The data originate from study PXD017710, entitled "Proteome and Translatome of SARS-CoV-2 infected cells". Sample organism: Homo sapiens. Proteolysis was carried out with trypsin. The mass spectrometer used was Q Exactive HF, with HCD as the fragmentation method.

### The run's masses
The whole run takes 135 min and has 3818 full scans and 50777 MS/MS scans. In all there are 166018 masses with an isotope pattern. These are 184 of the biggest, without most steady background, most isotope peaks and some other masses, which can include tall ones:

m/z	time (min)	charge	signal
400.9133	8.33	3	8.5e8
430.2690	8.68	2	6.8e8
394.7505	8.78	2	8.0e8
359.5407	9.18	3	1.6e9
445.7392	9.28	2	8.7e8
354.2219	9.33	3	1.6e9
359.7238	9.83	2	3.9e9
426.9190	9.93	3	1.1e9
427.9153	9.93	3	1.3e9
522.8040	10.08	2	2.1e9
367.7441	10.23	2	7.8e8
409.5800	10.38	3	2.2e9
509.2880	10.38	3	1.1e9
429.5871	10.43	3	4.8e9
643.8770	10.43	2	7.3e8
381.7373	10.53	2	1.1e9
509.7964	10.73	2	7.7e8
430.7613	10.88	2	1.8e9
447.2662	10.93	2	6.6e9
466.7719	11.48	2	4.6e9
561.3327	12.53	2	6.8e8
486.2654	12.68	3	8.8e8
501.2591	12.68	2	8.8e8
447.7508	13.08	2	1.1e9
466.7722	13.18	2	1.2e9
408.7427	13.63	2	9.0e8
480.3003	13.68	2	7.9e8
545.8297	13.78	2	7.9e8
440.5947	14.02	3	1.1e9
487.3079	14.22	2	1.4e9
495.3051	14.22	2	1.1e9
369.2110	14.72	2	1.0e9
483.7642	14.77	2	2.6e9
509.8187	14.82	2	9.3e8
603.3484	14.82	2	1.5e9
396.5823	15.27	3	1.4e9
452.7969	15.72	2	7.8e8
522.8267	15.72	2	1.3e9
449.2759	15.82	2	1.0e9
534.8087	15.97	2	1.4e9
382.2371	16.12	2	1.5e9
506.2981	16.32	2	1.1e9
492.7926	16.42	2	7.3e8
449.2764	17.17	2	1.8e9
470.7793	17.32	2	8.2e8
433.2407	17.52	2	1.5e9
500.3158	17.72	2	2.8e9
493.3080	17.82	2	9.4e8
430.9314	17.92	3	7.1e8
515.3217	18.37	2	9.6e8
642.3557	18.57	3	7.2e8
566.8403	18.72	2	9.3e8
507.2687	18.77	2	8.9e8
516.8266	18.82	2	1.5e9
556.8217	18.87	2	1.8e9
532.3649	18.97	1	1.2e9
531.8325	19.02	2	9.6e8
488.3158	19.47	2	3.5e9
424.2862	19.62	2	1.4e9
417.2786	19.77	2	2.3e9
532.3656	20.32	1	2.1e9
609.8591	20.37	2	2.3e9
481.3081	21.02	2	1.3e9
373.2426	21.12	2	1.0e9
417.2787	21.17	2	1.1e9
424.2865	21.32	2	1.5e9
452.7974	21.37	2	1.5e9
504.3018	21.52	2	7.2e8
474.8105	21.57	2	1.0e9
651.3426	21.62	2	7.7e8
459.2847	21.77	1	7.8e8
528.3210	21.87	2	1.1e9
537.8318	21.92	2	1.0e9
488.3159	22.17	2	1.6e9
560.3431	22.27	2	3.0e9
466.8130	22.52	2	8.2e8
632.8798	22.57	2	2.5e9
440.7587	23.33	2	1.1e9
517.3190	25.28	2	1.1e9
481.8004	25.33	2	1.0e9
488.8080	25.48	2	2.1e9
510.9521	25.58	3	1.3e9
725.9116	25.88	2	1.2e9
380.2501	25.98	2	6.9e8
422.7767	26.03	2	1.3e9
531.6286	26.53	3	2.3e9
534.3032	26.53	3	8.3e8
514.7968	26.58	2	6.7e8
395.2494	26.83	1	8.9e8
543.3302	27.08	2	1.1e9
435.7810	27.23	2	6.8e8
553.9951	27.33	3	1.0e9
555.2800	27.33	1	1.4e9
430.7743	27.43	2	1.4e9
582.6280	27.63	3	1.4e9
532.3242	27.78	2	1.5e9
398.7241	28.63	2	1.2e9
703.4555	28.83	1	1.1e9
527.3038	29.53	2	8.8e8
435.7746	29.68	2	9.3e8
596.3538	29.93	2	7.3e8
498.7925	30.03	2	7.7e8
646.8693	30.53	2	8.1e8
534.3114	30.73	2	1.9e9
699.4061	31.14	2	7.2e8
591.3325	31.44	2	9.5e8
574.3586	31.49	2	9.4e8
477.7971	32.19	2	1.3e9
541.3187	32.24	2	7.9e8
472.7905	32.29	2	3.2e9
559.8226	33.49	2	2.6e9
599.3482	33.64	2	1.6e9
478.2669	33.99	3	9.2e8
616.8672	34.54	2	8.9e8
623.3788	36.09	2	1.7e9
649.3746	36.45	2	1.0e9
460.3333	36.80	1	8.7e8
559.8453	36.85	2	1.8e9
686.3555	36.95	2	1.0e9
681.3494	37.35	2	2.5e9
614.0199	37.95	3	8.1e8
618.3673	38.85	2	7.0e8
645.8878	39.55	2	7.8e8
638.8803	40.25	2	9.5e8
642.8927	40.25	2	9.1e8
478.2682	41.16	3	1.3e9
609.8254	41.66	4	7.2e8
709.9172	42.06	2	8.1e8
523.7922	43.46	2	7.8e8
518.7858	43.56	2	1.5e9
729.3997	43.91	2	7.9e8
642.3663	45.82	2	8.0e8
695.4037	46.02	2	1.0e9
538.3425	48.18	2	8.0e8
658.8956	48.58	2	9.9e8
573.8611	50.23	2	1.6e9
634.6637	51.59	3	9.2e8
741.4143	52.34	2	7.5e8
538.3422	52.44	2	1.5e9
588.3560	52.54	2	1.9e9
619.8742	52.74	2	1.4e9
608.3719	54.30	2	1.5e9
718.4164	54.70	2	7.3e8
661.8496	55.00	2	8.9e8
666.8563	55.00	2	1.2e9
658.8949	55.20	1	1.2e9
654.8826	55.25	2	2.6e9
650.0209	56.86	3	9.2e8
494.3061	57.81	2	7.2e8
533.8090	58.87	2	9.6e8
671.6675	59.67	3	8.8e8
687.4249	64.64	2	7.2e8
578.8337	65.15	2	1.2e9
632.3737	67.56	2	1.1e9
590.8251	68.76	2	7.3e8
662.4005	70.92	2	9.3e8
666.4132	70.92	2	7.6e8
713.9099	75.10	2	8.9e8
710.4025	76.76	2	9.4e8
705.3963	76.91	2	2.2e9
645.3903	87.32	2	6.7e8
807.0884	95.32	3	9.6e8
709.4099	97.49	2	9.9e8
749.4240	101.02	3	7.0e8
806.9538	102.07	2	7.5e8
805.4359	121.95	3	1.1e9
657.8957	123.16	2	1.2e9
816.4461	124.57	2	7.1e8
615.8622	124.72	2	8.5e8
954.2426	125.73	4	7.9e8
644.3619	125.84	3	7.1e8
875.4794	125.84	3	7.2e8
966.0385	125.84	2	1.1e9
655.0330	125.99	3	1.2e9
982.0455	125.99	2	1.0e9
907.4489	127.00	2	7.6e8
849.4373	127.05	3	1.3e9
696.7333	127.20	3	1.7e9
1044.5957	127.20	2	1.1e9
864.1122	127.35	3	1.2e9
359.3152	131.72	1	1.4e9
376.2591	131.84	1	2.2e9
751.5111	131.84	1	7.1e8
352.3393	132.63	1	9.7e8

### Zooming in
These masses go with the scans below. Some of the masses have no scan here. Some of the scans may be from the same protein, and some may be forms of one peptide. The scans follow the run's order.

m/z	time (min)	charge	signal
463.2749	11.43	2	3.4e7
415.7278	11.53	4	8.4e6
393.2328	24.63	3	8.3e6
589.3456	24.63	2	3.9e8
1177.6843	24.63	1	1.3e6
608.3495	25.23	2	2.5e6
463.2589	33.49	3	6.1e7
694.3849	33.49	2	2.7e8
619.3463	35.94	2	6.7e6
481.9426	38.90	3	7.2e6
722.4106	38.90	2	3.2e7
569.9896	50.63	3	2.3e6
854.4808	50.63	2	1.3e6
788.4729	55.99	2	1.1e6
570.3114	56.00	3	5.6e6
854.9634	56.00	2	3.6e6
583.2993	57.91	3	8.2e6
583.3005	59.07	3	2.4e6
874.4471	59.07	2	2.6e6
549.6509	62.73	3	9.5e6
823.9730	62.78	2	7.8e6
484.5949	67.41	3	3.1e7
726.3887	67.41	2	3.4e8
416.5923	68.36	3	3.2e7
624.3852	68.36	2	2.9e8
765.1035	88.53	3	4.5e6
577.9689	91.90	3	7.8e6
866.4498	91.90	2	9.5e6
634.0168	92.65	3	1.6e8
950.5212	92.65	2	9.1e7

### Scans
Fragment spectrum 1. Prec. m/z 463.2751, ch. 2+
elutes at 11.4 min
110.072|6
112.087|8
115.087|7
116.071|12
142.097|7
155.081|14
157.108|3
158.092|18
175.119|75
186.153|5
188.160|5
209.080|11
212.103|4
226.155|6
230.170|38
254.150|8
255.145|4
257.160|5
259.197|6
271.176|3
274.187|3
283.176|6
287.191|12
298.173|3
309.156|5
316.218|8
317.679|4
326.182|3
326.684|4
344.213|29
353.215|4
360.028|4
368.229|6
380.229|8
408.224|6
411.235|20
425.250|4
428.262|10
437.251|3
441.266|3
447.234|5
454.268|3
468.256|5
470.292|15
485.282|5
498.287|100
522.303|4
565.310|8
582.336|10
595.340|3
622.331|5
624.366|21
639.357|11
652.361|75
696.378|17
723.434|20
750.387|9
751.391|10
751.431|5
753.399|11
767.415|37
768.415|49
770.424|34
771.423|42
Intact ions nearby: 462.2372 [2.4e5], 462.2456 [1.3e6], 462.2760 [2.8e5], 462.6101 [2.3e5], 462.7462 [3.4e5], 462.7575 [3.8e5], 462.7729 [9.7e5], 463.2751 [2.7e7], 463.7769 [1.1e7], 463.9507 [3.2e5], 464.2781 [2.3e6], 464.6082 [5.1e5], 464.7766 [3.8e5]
Ion assignments:
b4 498.29
y1 175.12
b6 652.36
tag ion 230.17
b2 344.21
a6 624.37
y4-NH3 411.24
a7 723.43
y1-NH3 158.09
a4 470.29
int GP 155.08
b1 287.19
y7 639.36
y4 428.26
y6 582.34
y6-NH3 565.31
a2 316.22
imm. R-NH3 112.09
int PGV 254.15
int PGPGV 408.22
a1 259.20
y7-NH3 622.33
y2-NH3 257.16
y5 485.28
y5-NH3 468.26
int GPGP 309.16
b7 751.43
int GPG 212.10
y2 274.19
y1-H2O 157.11
precursor-H2O++ 454.27
b5 595.34
b3 441.27
Peptide: (tmt)-GGPGPGVR
Confidence: near certain, 99%
Source protein: Protein PAXX (PAXX, Q9BUH6)

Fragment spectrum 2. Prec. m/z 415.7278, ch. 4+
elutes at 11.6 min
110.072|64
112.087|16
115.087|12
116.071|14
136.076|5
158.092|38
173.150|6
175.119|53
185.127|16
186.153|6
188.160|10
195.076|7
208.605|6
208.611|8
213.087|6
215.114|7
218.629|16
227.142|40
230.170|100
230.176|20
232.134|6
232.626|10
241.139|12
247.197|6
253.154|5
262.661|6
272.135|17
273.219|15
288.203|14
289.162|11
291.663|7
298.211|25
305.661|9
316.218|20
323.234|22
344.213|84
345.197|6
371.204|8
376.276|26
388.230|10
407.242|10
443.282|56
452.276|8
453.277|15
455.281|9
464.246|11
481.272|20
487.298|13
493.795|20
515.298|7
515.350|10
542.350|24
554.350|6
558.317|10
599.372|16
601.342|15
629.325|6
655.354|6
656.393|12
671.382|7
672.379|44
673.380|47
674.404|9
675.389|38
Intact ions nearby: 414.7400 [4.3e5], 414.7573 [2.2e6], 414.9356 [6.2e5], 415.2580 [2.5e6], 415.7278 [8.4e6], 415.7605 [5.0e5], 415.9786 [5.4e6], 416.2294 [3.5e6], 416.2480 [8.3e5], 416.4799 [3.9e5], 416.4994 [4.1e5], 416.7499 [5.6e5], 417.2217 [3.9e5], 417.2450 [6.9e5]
Ion assignments:
tag ion 230.17
b1 344.21
imm. H 110.07
y1 376.28
y3++ 323.23
b2 481.27
a1 316.22
imm. R-NH3 112.09
a2 453.28
b2++ 241.14
b2-NH3 464.25
y2-NH3 515.35
b2-NH3++ 232.63
b3++ 305.66
y5++ 452.28
b2-H2O++ 232.13
Peptide: (tmt)-NHEM(ox)EEIRK(tmt)
Confidence: near certain, 99%
Source protein: Structural maintenance of chromosomes protein 1A (SMC1A, Q14683)

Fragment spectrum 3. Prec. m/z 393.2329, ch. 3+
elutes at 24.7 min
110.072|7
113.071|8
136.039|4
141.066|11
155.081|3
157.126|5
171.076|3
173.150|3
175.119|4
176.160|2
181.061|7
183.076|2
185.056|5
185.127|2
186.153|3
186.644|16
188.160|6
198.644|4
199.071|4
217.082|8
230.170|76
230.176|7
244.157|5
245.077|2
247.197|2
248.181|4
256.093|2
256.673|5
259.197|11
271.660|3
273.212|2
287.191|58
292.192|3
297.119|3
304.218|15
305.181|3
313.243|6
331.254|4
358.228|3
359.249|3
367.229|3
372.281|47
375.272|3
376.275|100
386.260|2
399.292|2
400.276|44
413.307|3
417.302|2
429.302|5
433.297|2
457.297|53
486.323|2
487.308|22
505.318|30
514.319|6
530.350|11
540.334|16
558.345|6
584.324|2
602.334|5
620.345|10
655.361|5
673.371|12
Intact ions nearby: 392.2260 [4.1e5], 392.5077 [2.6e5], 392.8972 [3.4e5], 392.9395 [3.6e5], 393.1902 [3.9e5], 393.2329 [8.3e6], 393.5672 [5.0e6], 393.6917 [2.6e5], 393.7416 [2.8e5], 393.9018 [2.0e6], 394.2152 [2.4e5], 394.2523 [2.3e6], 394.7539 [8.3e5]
Ion assignments:
y1 376.28
tag ion 230.17
b1 287.19
b3 457.30
a2 372.28
b2 400.28
y2 505.32
y2-H2O 487.31
b4-H2O 540.33
b5 673.37
a1 259.20
a4 530.35
y3 620.35
int TD 217.08
b4 558.35
y2-H2O++ 244.16
a3 429.30
y3-H2O 602.33
b5-H2O 655.36
int TD-H2O 199.07
y1-NH3 359.25
int DE 245.08
Peptide: (tmt)-GIGTDEK(tmt)
Confidence: near certain, 99%
Source protein: Annexin A3 (ANXA3, P12429) (or a close relative)

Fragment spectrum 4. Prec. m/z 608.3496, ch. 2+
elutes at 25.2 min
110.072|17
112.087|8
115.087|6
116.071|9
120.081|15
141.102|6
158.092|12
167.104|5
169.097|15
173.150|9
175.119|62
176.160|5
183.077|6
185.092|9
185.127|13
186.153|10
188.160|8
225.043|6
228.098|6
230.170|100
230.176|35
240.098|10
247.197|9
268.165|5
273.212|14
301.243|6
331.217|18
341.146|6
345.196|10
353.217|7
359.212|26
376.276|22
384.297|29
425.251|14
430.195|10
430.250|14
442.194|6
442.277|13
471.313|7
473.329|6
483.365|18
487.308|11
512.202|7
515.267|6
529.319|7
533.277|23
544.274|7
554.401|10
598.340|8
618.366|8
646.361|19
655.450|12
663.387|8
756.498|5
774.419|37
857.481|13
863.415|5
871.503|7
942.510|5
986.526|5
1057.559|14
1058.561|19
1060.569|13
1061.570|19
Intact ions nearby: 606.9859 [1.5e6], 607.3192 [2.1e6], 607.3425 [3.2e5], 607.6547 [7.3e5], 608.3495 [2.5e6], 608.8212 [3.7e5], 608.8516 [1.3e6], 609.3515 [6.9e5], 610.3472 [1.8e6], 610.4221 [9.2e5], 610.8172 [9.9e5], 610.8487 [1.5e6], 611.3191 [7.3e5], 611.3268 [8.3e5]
Ion assignments:
tag ion 230.17
y1 175.12
b5 774.42
b1 359.21
b3 533.28
b4 646.36
a1 331.22
y4-NH3 425.25
y8 857.48
y4 442.28
y1-NH3 158.09
a4 618.37
imm. R-NH3 112.09
b3-H2O 515.27
b7 942.51
int PAV 268.17
Peptide: (tmt)-ESSLQPAVR
Confidence: near certain, 99%
Source protein: Alpha-1,3-mannosyl-glycoprotein 4-beta-N-acetylglucosaminyltransferase B (MGAT4B, Q9UQ53)

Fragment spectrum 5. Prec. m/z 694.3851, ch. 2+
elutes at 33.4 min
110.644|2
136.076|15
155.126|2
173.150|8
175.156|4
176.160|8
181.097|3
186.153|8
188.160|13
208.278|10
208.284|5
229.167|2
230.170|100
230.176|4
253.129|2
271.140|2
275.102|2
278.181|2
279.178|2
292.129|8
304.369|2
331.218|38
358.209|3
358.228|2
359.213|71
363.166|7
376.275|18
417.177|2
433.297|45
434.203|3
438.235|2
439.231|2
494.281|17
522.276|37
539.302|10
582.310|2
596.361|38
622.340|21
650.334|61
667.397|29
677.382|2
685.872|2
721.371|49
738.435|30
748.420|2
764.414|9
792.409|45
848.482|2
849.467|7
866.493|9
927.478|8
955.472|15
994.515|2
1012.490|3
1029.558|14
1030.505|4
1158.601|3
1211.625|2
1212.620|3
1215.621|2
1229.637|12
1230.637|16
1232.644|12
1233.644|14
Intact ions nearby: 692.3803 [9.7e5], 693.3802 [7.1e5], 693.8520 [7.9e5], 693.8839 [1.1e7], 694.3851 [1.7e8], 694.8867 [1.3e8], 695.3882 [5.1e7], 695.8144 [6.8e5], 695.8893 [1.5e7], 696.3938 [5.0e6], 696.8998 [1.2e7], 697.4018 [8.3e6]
Ion assignments:
tag ion 230.17
b1 359.21
b3 650.33
b4 721.37
b5 792.41
y2 433.30
y3 596.36
a1 331.22
b2 522.28
y5 738.44
y4 667.40
a3 622.34
y1 376.28
a2 494.28
b6 955.47
imm. Y 136.08
y7 1029.56
y6 866.49
a5 764.41
int YQ 292.13
a6 927.48
int YQA 363.17
y6-NH3 849.47
b7 1012.49
int YQAA 434.20
int QAA 271.14
precursor-NH3++ 685.87
Peptide: (tmt)-EYQAAYGK(tmt)
Confidence: near certain, 99%
Source protein: Annexin A3 (ANXA3, P12429)

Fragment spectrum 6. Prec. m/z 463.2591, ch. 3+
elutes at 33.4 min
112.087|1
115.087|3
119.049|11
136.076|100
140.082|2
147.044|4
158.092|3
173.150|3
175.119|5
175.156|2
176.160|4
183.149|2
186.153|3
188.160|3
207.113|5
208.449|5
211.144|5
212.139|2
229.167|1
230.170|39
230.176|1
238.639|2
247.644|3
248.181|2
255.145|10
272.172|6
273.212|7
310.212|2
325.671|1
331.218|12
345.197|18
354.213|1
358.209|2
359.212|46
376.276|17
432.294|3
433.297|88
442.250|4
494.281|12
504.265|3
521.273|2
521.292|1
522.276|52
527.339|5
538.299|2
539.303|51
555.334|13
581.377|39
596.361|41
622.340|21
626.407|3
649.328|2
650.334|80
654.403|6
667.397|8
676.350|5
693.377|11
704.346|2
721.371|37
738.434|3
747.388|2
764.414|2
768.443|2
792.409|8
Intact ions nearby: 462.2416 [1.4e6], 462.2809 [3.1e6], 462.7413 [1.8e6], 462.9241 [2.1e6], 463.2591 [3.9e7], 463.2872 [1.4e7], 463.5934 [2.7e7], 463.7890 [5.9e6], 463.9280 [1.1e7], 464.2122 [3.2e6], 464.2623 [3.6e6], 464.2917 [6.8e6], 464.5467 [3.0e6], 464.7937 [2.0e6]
The same neutral mass as scan 5, at another charge and at about the same time. Recurring here: that scan's b3, b4, b5, y1, y2, y3, y4 and y5.
Ion assignments:
imm. Y 136.08
y2 433.30
b3 650.33
b2 522.28
b1 359.21
y3 596.36
tag ion 230.17
b4 721.37
a3 622.34
y1 376.28
a1 331.22
a2 494.28
a4 693.38
y4 667.40
b5 792.41
y5 738.43
b2-H2O 504.27
a5 764.41
b4-NH3 704.35
Peptide: (tmt)-EYQAAYGK(tmt)
Confidence: near certain, 99%
Source protein: Annexin A3 (ANXA3, P12429)

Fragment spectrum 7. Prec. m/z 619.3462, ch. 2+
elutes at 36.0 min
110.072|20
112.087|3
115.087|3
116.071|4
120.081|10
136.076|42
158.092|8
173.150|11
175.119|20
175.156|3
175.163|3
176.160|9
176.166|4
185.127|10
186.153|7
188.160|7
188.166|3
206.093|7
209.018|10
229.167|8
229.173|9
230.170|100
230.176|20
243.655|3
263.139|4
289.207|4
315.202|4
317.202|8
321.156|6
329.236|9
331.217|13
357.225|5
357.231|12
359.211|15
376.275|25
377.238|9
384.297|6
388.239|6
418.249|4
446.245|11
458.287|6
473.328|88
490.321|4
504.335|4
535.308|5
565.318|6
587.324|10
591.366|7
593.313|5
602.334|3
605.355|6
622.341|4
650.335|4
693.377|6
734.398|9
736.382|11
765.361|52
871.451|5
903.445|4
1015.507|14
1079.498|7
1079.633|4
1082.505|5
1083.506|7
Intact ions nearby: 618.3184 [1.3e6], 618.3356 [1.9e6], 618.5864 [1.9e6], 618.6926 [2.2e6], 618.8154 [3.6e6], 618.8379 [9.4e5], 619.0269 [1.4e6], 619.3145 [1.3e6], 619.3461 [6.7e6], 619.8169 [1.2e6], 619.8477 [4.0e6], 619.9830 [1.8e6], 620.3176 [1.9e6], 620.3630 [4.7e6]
Ion assignments:
tag ion 230.17
y2 473.33
b5 765.36
y1 376.28
b1 359.21
a1 331.22
b2 446.25
imm. F 120.08
a3 565.32
b3 593.31
a2 418.25
b4 650.34
a4 622.34
Peptide: (tmt)-ESFGDPK(tmt)
Confidence: very likely, 95%
Source protein: Alpha-1,3-mannosyl-glycoprotein 4-beta-N-acetylglucosaminyltransferase B (MGAT4B, Q9UQ53)

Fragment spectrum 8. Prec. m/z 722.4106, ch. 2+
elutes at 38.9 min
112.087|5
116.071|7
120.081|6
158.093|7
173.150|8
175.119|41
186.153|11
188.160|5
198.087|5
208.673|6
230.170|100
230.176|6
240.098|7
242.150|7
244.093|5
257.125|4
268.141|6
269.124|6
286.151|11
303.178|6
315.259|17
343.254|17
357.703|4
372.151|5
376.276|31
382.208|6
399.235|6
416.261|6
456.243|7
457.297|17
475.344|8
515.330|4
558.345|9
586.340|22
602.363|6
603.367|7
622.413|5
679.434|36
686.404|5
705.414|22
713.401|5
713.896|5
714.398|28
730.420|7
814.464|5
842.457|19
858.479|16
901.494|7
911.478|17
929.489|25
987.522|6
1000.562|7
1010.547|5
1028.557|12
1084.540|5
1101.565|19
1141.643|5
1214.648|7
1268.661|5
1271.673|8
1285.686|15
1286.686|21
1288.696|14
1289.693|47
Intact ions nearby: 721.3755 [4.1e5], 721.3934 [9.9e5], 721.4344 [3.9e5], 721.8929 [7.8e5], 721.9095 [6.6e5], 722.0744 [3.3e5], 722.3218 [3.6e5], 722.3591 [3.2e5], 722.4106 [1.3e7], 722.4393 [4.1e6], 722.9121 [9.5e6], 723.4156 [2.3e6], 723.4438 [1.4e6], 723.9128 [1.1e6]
Ion assignments:
tag ion 230.17
y1 175.12
b4 714.40
b6 929.49
b3 586.34
b5 842.46
y9 1101.57
a1 315.26
b1 343.25
b6-H2O 911.48
b2 457.30
y7 858.48
b7 1028.56
y2-NH3 286.15
a3 558.35
a7 1000.56
a6 901.49
int LQ 242.15
y6 730.42
y1-NH3 158.09
y5 602.36
y3 416.26
y2 303.18
y3-NH3 399.24
y8 987.52
b7-H2O 1010.55
imm. R-NH3 112.09
b8 1141.64
int NE 244.09
y9-NH3 1084.54
int NEQ 372.15
a5 814.46
precursor-NH3++ 713.90
a4 686.40
precursor-H2O++ 713.40
y4 515.33
int QQ 257.13
Peptide: (tmt)-LNEQQSVLQR
Confidence: near certain, 99%
Source protein: Structural maintenance of chromosomes protein 1A (SMC1A, Q14683)

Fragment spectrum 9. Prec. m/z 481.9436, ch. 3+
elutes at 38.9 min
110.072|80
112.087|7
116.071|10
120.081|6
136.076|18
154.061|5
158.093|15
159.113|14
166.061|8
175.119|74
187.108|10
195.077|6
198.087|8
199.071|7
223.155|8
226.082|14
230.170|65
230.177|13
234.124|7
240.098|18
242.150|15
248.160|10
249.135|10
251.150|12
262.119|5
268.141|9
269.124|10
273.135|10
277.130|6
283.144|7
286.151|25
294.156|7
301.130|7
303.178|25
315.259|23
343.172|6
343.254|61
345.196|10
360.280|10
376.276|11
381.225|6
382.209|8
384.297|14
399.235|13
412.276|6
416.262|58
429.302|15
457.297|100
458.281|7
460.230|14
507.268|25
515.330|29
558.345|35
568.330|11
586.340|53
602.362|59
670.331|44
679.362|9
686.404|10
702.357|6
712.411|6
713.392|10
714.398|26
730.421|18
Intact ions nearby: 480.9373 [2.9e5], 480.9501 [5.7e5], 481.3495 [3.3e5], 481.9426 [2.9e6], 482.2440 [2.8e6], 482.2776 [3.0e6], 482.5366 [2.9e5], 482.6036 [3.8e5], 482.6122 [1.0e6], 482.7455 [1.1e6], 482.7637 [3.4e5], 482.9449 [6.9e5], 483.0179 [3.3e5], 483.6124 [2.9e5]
The same neutral mass as scan 8, at another charge and at about the same time. Shared peaks include that scan's b3, b4, y1, y2, y3, y4, y5 and y6.
Ion assignments:
b2 457.30
y1 175.12
tag ion 230.17
b1 343.25
y5 602.36
y3 416.26
b3 586.34
a3 558.35
y4 515.33
b4 714.40
y2-NH3 286.15
y2 303.18
a1 315.26
y6 730.42
int LQ 242.15
y1-NH3 158.09
a2 429.30
int SV-CO 159.11
y3-NH3 399.24
b3-H2O 568.33
y6-NH3 713.39
a4 686.40
int SV 187.11
imm. R-NH3 112.09
y6-H2O 712.41
Peptide: (tmt)-LNEQQSVLQR
Confidence: near certain, 99%
Source protein: Structural maintenance of chromosomes protein 1A (SMC1A, Q14683)

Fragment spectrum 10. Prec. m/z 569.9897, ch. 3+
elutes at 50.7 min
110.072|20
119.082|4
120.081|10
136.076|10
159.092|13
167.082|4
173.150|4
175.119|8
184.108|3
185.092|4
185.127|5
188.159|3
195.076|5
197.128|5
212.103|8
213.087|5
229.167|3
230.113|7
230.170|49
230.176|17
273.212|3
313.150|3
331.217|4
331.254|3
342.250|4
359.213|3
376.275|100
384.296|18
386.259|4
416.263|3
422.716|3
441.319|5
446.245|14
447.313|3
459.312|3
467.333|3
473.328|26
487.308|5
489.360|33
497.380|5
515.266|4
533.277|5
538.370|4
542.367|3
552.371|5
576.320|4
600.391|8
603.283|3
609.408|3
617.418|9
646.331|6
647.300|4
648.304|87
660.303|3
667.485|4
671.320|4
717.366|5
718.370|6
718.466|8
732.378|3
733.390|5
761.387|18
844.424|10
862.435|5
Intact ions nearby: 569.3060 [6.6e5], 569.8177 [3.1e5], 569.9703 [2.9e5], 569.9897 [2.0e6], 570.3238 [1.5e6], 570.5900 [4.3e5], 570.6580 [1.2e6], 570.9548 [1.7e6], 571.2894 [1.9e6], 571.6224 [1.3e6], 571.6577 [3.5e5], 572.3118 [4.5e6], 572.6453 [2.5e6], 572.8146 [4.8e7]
Ion assignments:
y1 376.28
b4 648.30
tag ion 230.17
y2 489.36
b5 761.39
b2 446.25
b6-H2O 844.42
y3 617.42
y4 718.47
int TQ-H2O 212.10
y3-NH3 600.39
int TQ 230.11
b6 862.44
a5 733.39
b3 533.28
b1 331.22
b3-H2O 515.27
Peptide: (tmt)-TDSDLTQTQLK(tmt)
Confidence: near certain, 99%
Source protein: Protein angel homolog 2 (ANGEL2, Q5VTE6)

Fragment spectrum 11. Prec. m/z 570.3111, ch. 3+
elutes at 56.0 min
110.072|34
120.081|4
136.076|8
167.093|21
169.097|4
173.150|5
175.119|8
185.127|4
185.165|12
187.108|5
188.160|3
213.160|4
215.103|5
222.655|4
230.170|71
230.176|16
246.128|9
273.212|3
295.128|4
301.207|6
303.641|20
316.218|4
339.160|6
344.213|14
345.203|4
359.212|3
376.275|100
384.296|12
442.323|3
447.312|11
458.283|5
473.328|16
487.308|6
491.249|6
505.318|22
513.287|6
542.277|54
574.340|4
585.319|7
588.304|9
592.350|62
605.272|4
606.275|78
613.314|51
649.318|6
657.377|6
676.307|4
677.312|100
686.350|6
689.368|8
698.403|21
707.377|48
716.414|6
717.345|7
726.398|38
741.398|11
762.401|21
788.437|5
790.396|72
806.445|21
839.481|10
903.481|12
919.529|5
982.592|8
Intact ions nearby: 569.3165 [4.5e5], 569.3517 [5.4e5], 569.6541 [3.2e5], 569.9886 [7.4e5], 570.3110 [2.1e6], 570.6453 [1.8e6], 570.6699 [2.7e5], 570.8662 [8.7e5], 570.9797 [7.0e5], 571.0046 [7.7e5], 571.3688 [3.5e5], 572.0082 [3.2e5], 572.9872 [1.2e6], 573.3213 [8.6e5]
Ion assignments:
y1 376.28
b4 677.31
b3 606.28
b5 790.40
tag ion 230.17
y3 592.35
b3-CH4SO 542.28
b4-CH4SO 613.31
y4 707.38
b5-CH4SO 726.40
y2 505.32
y5 806.45
a5 762.40
b1 344.21
int IV-CO 185.17
b6 903.48
b6-CH4SO 839.48
y4-H2O 689.37
b2 491.25
y2-H2O 487.31
a4 649.32
int VD 215.10
y6 919.53
y5-H2O 788.44
int VD-CO 187.11
y3-H2O 574.34
int IV 213.16
int AI 185.13
a1 316.22
Peptide: (tmt)-NM(ox)DAIIVDSEK(tmt)
Confidence: near certain, 99%
Source protein: Structural maintenance of chromosomes protein 1A (SMC1A, Q14683)

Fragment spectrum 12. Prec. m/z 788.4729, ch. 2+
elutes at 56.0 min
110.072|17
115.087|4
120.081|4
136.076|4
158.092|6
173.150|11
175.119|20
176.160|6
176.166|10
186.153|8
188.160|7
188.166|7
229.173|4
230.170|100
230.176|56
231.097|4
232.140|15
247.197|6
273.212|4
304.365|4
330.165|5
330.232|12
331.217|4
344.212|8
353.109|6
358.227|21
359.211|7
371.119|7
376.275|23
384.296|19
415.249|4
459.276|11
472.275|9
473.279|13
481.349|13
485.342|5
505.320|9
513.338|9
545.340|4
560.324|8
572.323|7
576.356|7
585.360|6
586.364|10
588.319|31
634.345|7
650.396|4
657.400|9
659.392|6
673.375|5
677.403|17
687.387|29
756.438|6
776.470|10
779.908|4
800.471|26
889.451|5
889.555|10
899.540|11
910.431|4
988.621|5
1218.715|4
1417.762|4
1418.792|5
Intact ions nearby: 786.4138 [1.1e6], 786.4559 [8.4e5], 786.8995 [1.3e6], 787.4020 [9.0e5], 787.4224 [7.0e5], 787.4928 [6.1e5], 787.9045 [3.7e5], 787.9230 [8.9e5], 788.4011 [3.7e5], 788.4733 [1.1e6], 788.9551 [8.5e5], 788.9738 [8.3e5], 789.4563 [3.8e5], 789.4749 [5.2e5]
Ion assignments:
tag ion 230.17
b3 588.32
b4 687.39
b5 800.47
y1 376.28
b1 358.23
y4 677.40
a1 330.23
b6 899.54
b2 459.28
y5 776.47
y6 889.56
y2 505.32
a3 560.32
y3 576.36
y4-H2O 659.39
y7 988.62
int TEV 330.17
y9 1218.72
Peptide: (tmt)-QTEVLVTAEK(tmt)
Confidence: near certain, 99%
Source protein: Protein angel homolog 2 (ANGEL2, Q5VTE6)

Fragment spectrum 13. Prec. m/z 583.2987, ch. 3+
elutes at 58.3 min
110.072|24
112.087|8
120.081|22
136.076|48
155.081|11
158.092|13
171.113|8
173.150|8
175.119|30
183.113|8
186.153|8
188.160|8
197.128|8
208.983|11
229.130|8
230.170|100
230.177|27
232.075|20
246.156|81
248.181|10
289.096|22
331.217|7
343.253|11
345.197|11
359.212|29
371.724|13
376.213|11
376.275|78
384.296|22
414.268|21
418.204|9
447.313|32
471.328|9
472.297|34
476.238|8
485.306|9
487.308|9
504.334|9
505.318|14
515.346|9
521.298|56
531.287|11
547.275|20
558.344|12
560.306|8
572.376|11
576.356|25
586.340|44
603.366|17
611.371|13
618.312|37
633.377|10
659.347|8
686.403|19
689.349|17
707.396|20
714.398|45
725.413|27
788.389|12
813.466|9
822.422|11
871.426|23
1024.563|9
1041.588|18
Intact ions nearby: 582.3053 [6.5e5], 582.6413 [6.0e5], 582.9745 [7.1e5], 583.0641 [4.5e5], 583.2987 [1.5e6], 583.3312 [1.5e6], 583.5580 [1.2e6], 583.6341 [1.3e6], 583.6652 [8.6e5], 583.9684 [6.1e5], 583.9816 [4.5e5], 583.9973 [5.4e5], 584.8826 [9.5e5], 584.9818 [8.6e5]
Ion assignments:
tag ion 230.17
y2 246.16
b4 714.40
b3 586.34
b2 472.30
y1 175.12
b1 359.21
y8-CH4SO 871.43
a4 686.40
y1-NH3 158.09
a3 558.34
y7 788.39
y5 531.29
y4 418.20
b5 813.47
y2-NH3 229.13
y6 659.35
imm. R-NH3 112.09
a1 331.22
Peptide: (tmt)-ELNQVM(ox)EQLGDAR
Confidence: near certain, 99%
Source protein: Structural maintenance of chromosomes protein 1A (SMC1A, Q14683)

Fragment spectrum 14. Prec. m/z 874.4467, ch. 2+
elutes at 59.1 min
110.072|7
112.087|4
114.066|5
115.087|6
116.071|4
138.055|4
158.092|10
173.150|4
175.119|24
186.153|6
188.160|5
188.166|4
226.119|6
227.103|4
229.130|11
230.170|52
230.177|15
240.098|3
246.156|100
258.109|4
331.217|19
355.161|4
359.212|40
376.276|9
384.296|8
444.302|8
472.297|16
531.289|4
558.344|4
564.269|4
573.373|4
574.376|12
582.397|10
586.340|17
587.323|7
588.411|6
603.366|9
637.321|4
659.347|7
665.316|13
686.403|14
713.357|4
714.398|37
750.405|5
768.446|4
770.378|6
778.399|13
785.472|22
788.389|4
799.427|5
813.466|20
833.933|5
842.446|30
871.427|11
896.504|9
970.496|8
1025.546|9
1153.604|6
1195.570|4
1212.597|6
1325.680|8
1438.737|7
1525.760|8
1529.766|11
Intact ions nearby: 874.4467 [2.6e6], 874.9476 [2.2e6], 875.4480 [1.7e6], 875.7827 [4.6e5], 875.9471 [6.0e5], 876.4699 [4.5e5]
The same neutral mass as scan 13, in a different charge state. Recurring here: scan 13's b3, b4, b5, y1, y2, y5, y6 and y7.
Ion assignments:
y2 246.16
tag ion 230.17
b1 359.21
b4 714.40
precursor-CH4SO++ 842.45
y1 175.12
a5 785.47
b5 813.47
a1 331.22
b3 586.34
b2 472.30
a4 686.40
y8-CH4SO 871.43
y2-NH3 229.13
y1-NH3 158.09
b7-CH4SO 1025.55
b6-CH4SO 896.50
y9-CH4SO 970.50
y12-CH4SO 1325.68
a2 444.30
y6 659.35
b11-CH4SO 1438.74
y11-CH4SO 1212.60
b8-CH4SO 1153.60
y7-H2O 770.38
a3 558.34
int EQ 258.11
imm. R-NH3 112.09
y7 788.39
y5 531.29
int EQ-H2O 240.10
Peptide: (tmt)-ELNQVM(ox)EQLGDAR
Confidence: near certain, 99%
Source protein: Structural maintenance of chromosomes protein 1A (SMC1A, Q14683)

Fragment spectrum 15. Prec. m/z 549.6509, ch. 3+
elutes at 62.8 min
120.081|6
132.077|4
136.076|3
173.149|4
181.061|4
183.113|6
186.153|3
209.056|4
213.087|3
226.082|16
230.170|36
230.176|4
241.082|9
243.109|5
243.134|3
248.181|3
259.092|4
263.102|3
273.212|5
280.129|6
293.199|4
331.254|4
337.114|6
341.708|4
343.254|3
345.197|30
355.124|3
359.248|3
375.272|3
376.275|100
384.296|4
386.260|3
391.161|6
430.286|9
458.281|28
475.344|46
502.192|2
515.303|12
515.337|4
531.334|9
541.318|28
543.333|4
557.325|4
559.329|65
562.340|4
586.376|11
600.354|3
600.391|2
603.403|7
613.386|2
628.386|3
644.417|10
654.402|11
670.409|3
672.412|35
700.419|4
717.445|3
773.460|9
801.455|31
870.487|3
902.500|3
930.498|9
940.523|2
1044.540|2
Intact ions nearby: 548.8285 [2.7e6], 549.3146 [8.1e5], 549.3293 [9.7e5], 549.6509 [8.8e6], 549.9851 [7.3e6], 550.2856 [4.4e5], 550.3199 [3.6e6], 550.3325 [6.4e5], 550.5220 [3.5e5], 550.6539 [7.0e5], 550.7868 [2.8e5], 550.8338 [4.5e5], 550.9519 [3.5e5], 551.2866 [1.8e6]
Ion assignments:
y1 376.28
b3 559.33
y2 475.34
tag ion 230.17
b4 672.41
b5 801.46
b1 345.20
b2 458.28
b3-H2O 541.32
y3-NH3 586.38
b4-H2O 654.40
a4 644.42
b6 930.50
a3 531.33
int EE-H2O 241.08
a5 773.46
a2 430.29
y3 603.40
int NQ 243.11
y4-NH3 700.42
int EE 259.09
y1-NH3 359.25
y4 717.45
a6 902.50
int LE 243.13
b7 1044.54
Peptide: (tmt)-DLTLEENQVK(tmt)
Confidence: near certain, 99%
Source protein: Structural maintenance of chromosomes protein 1A (SMC1A, Q14683)

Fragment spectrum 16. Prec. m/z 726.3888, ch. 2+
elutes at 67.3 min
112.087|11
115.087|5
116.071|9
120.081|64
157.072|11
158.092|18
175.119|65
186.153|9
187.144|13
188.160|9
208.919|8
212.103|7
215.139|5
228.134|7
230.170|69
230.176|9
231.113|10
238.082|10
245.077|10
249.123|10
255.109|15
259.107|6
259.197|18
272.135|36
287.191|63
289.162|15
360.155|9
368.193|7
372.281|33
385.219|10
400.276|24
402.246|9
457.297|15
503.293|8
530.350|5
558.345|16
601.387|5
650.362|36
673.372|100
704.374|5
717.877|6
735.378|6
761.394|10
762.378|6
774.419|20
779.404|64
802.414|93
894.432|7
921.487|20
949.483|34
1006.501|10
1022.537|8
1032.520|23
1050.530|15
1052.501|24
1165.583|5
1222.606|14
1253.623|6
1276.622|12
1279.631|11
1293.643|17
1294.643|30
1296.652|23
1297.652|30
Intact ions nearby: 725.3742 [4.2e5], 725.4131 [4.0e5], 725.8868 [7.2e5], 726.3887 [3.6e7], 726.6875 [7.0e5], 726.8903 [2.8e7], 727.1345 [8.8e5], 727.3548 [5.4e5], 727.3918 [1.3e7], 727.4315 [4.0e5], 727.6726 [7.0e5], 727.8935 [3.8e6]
Ion assignments:
b5 673.37
b6 802.41
tag ion 230.17
y1 175.12
imm. F 120.08
y6 779.40
b1 287.19
y2-NH3 272.14
y5 650.36
b7 949.48
a2 372.28
b2 400.28
y9 1052.50
b8-H2O 1032.52
a7 921.49
a6 774.42
a1 259.20
y1-NH3 158.09
b4 558.35
b8 1050.53
b3 457.30
y2 289.16
int TL-CO 187.14
imm. R-NH3 112.09
int DE 245.08
int FT-H2O 231.11
y3-NH3 385.22
int FT 249.12
y6-H2O 761.39
y3 402.25
y4 503.29
a8 1022.54
y7 894.43
int LN 228.13
y6-NH3 762.38
precursor-NH3++ 717.88
y10 1165.58
a4 530.35
int TL 215.14
Peptide: (tmt)-GIGTDEFTLNR
Confidence: near certain, 99%
Source protein: Annexin A3 (ANXA3, P12429)

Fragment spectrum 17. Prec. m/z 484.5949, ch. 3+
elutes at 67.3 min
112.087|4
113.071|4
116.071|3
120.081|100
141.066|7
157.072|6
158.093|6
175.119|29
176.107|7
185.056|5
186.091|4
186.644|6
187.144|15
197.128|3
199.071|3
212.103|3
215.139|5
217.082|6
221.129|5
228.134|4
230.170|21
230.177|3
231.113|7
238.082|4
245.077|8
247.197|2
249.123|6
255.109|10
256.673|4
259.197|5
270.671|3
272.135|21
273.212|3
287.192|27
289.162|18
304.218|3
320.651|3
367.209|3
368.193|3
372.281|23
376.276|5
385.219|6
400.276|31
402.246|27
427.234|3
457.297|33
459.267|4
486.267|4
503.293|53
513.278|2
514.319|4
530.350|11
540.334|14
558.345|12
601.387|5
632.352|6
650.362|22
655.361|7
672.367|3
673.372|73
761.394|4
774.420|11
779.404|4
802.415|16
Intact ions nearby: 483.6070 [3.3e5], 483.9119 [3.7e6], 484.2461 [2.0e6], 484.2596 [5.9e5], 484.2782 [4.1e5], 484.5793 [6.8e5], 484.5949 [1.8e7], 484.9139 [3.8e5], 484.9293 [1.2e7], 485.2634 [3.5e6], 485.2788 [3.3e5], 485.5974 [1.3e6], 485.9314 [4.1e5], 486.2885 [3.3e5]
The same neutral mass as scan 16, at another charge and at about the same time. The peaks in common include scan 16's b5, b6, y1, y2, y3, y4, y5 and y6.
Ion assignments:
imm. F 120.08
b5 673.37
y4 503.29
b3 457.30
b2 400.28
y1 175.12
b1 287.19
y3 402.25
a2 372.28
y5 650.36
y2-NH3 272.14
tag ion 230.17
y2 289.16
b6 802.42
int TL-CO 187.14
b4-H2O 540.33
b4 558.35
a4 530.35
a6 774.42
int DE 245.08
int FT-H2O 231.11
b5-H2O 655.36
y1-NH3 158.09
int TD 217.08
y3-NH3 385.22
int FT 249.12
y5-H2O 632.35
a1 259.20
int TL 215.14
int FT-CO 221.13
imm. R-NH3 112.09
int LN 228.13
y6 779.40
y6-H2O 761.39
y4-NH3 486.27
int TL-H2O 197.13
int TD-H2O 199.07
Peptide: (tmt)-GIGTDEFTLNR
Confidence: near certain, 99%
Source protein: Annexin A3 (ANXA3, P12429)

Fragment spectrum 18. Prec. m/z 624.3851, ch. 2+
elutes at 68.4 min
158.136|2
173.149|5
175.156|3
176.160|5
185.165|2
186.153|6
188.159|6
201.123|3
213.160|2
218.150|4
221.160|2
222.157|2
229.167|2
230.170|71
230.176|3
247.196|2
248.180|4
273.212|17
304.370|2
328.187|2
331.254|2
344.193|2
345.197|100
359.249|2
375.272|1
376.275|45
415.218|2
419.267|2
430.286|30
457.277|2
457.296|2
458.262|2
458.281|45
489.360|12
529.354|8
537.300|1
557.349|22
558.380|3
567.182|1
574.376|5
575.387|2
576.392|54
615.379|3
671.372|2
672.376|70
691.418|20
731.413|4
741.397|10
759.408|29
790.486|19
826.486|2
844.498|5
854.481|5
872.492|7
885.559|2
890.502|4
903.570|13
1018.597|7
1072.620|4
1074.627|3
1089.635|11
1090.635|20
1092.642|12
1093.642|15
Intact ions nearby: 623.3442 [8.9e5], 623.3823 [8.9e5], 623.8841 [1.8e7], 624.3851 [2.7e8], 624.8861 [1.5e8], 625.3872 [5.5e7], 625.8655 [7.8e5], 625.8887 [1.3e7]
Ion assignments:
b1 345.20
tag ion 230.17
b4 672.38
y3 576.39
b2 458.28
y1 376.28
a2 430.29
b5 759.41
b3 557.35
y4 691.42
y5 790.49
y6 903.57
y2 489.36
b5-H2O 741.40
a3 529.35
b6 872.49
b6-H2O 854.48
a6 844.50
a5 731.41
y3-H2O 558.38
precursor-H2O++ 615.38
int SI 201.12
y6-H2O 885.56
int IV-CO 185.17
int IVD 328.19
int IV 213.16
y1-NH3 359.25
int IVDS 415.22
Peptide: (tmt)-DIVDSIK(tmt)
Confidence: likely, 70%
Other possibilities: (tmt)-DLVDSLK(tmt) [long shot, 25%]
These differ only by I and L, which have the same mass.
Source protein: Annexin A3 (ANXA3, P12429) (or a close relative)

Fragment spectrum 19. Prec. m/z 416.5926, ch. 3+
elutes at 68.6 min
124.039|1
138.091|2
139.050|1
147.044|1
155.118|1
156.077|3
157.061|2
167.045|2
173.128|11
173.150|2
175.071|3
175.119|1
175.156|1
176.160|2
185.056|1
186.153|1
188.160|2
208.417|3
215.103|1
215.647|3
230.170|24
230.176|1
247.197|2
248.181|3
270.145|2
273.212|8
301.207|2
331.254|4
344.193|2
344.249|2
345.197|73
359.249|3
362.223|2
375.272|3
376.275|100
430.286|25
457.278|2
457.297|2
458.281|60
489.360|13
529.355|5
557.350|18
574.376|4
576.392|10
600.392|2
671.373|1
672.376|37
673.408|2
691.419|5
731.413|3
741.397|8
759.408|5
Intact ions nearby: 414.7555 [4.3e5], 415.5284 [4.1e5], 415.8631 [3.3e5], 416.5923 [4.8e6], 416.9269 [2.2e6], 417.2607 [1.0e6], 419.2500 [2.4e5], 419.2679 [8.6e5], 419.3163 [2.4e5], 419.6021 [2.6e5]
Ion assignments:
y1 376.28
b1 345.20
b2 458.28
b4 672.38
a2 430.29
tag ion 230.17
b3 557.35
y2 489.36
y3 576.39
b5-H2O 741.40
b5 759.41
y4 691.42
a3 529.36
a5 731.41
y1-NH3 359.25
y4-H2O 673.41
int VD 215.10
Peptide: (tmt)-DIVDSIK(tmt)
Confidence: likely, 70%
Other possibilities: (tmt)-DLVDSLK(tmt) [long shot, 25%]
These differ only by I and L, which have the same mass.
Source protein: Annexin A3 (ANXA3, P12429) (or a close relative)

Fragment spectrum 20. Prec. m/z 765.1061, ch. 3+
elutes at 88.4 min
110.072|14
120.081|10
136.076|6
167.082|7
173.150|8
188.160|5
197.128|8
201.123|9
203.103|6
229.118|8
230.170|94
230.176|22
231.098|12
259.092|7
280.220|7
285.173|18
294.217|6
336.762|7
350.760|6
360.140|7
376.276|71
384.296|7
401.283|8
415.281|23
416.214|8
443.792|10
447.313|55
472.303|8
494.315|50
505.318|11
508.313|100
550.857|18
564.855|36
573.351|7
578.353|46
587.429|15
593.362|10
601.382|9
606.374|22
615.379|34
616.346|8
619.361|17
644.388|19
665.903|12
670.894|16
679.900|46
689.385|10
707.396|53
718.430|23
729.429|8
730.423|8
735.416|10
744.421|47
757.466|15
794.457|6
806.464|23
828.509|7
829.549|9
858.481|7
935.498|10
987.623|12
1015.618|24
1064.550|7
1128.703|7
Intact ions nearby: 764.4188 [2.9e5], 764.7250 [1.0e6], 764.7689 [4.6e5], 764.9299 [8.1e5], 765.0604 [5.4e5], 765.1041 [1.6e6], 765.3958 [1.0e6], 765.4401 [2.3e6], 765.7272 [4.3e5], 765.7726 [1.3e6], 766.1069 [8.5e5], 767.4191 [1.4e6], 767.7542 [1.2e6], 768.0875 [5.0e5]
Ion assignments:
b5++ 508.31
tag ion 230.17
y1 376.28
y2 447.31
y4 707.40
b9++ 744.42
y3 578.35
b8++ 679.90
b6++ 564.86
b7++ 615.38
b5 1015.62
b3++ 415.28
y5 806.46
b7-H2O++ 606.37
b8-H2O++ 670.89
b1 587.43
a5 987.62
int TE 231.10
b9-H2O++ 735.42
y6 935.50
b4++ 443.79
y4-H2O 689.39
b3 829.55
int EV-CO 201.12
int EV 229.12
int TEE 360.14
b6 1128.70
int EE 259.09
y7 1064.55
b11++ 858.48
b1++ 294.22
b2++ 350.76
int TE-CO 203.10
Peptide: (tmt)-K(tmt)LEGELTEEVEMAK(tmt)
Confidence: near certain, 99%
Source protein: Structural maintenance of chromosomes protein 1A (SMC1A, Q14683)

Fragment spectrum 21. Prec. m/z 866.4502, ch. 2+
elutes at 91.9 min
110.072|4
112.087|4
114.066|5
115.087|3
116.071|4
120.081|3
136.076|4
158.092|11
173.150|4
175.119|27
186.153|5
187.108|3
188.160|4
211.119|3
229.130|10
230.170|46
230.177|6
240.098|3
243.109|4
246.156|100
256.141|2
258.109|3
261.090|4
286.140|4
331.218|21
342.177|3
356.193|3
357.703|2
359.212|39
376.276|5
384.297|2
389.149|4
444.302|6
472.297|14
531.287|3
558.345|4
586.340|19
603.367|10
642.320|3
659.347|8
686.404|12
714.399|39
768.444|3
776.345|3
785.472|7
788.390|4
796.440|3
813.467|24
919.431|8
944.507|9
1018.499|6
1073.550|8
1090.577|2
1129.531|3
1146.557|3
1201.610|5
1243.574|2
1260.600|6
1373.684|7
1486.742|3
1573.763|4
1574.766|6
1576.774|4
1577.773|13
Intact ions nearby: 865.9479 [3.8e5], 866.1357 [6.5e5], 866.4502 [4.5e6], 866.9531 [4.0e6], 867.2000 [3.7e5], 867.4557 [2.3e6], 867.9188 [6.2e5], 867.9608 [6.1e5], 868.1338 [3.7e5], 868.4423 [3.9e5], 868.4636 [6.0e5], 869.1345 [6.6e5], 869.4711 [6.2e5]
Relative to scan 13, this peptide measures about 15.99 Da lighter. Shared peaks include scan 13's b3, b4, b5, y1, y2, y5, y6 and y7.
Ion assignments:
y2 246.16
tag ion 230.17
b4 714.40
b1 359.21
y1 175.12
b5 813.47
a1 331.22
b3 586.34
b2 472.30
a4 686.40
y1-NH3 158.09
y2-NH3 229.13
b6 944.51
b7 1073.55
y8 919.43
y6 659.35
y12 1373.68
a5 785.47
y9 1018.50
a2 444.30
y11 1260.60
b8 1201.61
int ME 261.09
int NQ 243.11
a3 558.35
imm. R-NH3 112.09
y7 788.39
int LGD 286.14
int MEQ 389.15
int EQ-H2O 240.10
y10 1146.56
int NQV 342.18
y6-NH3 642.32
y5 531.29
b5-NH3 796.44
int LNQ 356.19
b11 1486.74
y10-NH3 1129.53
int EQ 258.11
y11-NH3 1243.57
Peptide: (tmt)-ELNQVMEQLGDAR
Confidence: near certain, 99%
Source protein: Structural maintenance of chromosomes protein 1A (SMC1A, Q14683)

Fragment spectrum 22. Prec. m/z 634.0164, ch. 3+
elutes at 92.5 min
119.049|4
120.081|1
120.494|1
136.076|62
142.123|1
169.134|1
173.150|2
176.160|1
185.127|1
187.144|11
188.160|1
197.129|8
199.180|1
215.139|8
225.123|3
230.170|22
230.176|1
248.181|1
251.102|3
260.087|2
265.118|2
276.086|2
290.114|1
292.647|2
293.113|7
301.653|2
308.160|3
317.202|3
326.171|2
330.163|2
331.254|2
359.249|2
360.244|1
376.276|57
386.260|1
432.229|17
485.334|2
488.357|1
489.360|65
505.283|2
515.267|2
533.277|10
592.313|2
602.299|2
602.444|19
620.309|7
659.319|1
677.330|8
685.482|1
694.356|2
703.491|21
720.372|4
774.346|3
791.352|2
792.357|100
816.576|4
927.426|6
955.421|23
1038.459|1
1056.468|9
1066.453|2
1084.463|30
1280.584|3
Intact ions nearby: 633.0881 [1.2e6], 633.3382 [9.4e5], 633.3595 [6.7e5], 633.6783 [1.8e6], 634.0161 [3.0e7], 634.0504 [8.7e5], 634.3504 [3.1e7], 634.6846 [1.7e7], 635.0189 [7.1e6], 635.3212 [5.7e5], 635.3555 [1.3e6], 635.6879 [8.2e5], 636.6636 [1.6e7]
Ion assignments:
b6 792.36
y2 489.36
imm. Y 136.08
y1 376.28
b8 1084.46
b7 955.42
tag ion 230.17
y4 703.49
y3 602.44
b2 432.23
int IT-CO 187.14
b3 533.28
a8 1056.47
b5 677.33
int IT-H2O 197.13
int IT 215.14
b4 620.31
int YE 293.11
a7 927.43
y5 816.58
b6-H2O 774.35
b1 317.20
b10-H2O 1280.58
b8-H2O 1066.45
int YE-CO 265.12
int SGD 260.09
a4 592.31
b3-H2O 515.27
y1-NH3 359.25
b4-H2O 602.30
a3 505.28
b5-H2O 659.32
y4-H2O 685.48
Peptide: (tmt)-SDTSGDYEITLLK(tmt)
Confidence: near certain, 99%
Source protein: Annexin A3 (ANXA3, P12429)

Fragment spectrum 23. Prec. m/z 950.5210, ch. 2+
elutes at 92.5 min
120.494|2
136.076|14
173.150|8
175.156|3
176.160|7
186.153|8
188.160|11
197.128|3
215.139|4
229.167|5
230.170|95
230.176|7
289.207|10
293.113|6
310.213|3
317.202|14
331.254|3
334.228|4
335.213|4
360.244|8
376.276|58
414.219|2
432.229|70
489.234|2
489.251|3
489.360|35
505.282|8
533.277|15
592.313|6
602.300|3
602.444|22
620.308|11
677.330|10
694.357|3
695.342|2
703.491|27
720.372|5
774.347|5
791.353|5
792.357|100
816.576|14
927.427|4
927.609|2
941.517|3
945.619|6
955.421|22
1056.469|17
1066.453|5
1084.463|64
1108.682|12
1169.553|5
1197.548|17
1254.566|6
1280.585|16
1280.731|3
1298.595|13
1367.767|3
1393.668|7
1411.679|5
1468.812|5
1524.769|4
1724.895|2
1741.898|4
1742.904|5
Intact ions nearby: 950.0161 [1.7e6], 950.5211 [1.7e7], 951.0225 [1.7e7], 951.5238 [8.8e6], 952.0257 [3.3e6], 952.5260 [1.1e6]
Same neutral mass as scan 22, at another charge and at about the same time. Recurring here: scan 22's b6, b7, b8, y1, y2, y3, y4 and y5.
Ion assignments:
b6 792.36
tag ion 230.17
b2 432.23
b8 1084.46
y1 376.28
y2 489.36
y4 703.49
b7 955.42
y3 602.44
a8 1056.47
b9 1197.55
b10-H2O 1280.59
b3 533.28
y5 816.58
b1 317.20
imm. Y 136.08
b10 1298.60
y7 1108.68
b4 620.31
a1 289.21
b5 677.33
a3 505.28
b11-H2O 1393.67
int YE 293.11
y6 945.62
a4 592.31
b11 1411.68
b8-H2O 1066.45
b6-H2O 774.35
y11 1468.81
a9 1169.55
a7 927.43
int IT 215.14
b12 1524.77
int IT-H2O 197.13
b4-H2O 602.30
y9 1280.73
precursor-H2O++ 941.52
y10 1367.77
y6-H2O 927.61
b2-H2O 414.22
Peptide: (tmt)-SDTSGDYEITLLK(tmt)
Confidence: near certain, 99%
Source protein: Annexin A3 (ANXA3, P12429)

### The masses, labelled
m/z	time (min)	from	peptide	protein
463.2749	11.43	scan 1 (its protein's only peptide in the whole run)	(tmt)-GGPGPGVR	PAXX (rests on one peptide)
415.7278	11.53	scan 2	(tmt)-NHEM(ox)EEIRK(tmt)	SMC1A
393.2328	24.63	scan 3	(tmt)-GIGTDEK(tmt)	ANXA3 (or a close relative)
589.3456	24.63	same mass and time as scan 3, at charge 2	(tmt)-GIGTDEK(tmt)	ANXA3 (or a close relative)
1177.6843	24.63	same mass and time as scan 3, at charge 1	(tmt)-GIGTDEK(tmt)	ANXA3 (or a close relative)
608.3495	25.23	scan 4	(tmt)-ESSLQPAVR	MGAT4B
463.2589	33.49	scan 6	(tmt)-EYQAAYGK(tmt)	ANXA3
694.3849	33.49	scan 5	(tmt)-EYQAAYGK(tmt)	ANXA3
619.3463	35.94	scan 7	(tmt)-ESFGDPK(tmt)	MGAT4B
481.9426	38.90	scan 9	(tmt)-LNEQQSVLQR	SMC1A
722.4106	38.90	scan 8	(tmt)-LNEQQSVLQR	SMC1A
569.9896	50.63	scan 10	(tmt)-TDSDLTQTQLK(tmt)	ANGEL2
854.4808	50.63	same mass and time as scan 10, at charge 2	(tmt)-TDSDLTQTQLK(tmt)	ANGEL2
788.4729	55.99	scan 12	(tmt)-QTEVLVTAEK(tmt)	ANGEL2
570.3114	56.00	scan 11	(tmt)-NM(ox)DAIIVDSEK(tmt)	SMC1A
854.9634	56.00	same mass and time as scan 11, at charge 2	(tmt)-NM(ox)DAIIVDSEK(tmt)	SMC1A
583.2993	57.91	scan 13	(tmt)-ELNQVM(ox)EQLGDAR	SMC1A
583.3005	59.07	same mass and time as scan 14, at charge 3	(tmt)-ELNQVM(ox)EQLGDAR	SMC1A
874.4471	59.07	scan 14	(tmt)-ELNQVM(ox)EQLGDAR	SMC1A
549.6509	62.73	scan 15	(tmt)-DLTLEENQVK(tmt)	SMC1A
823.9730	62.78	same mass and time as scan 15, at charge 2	(tmt)-DLTLEENQVK(tmt)	SMC1A
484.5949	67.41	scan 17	(tmt)-GIGTDEFTLNR	ANXA3
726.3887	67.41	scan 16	(tmt)-GIGTDEFTLNR	ANXA3
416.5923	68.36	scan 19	(tmt)-DIVDSIK(tmt) (I or L uncertain)	ANXA3 (or a close relative)
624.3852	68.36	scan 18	(tmt)-DIVDSIK(tmt) (I or L uncertain)	ANXA3 (or a close relative)
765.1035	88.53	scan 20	(tmt)-K(tmt)LEGELTEEVEMAK(tmt)	SMC1A
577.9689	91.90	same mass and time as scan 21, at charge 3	(tmt)-ELNQVMEQLGDAR	SMC1A
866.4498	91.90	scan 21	(tmt)-ELNQVMEQLGDAR	SMC1A
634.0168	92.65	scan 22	(tmt)-SDTSGDYEITLLK(tmt)	ANXA3
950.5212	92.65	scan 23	(tmt)-SDTSGDYEITLLK(tmt)	ANXA3

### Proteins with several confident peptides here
- Scans 2, 8, 9, 11, 13, 14, 15, 20 and 21: 6 peptides of Structural maintenance of chromosomes protein 1A (SMC1A, Q14683). These scans cover residues 364-373, 454-467, 476-488, 541-551, 888-896 and 1010-1019 of its 1233 residues.
- Scans 3, 5, 6, 16, 17, 18, 19, 22 and 23: 5 peptides of Annexin A3 (ANXA3, P12429). These scans cover residues 33-39, 59-66, 223-229, 264-274 and 305-317 of its 323 residues. 2 of the peptides could also come from a close relative.
- Scans 4 and 7: 2 peptides of Alpha-1,3-mannosyl-glycoprotein 4-beta-N-acetylglucosaminyltransferase B (MGAT4B, Q9UQ53). These scans cover residues 126-134 and 230-236 of its 548 residues.
- Scans 10 and 12: 2 peptides of Protein angel homolog 2 (ANGEL2, Q5VTE6). These scans cover residues 420-440 of its 544 residues.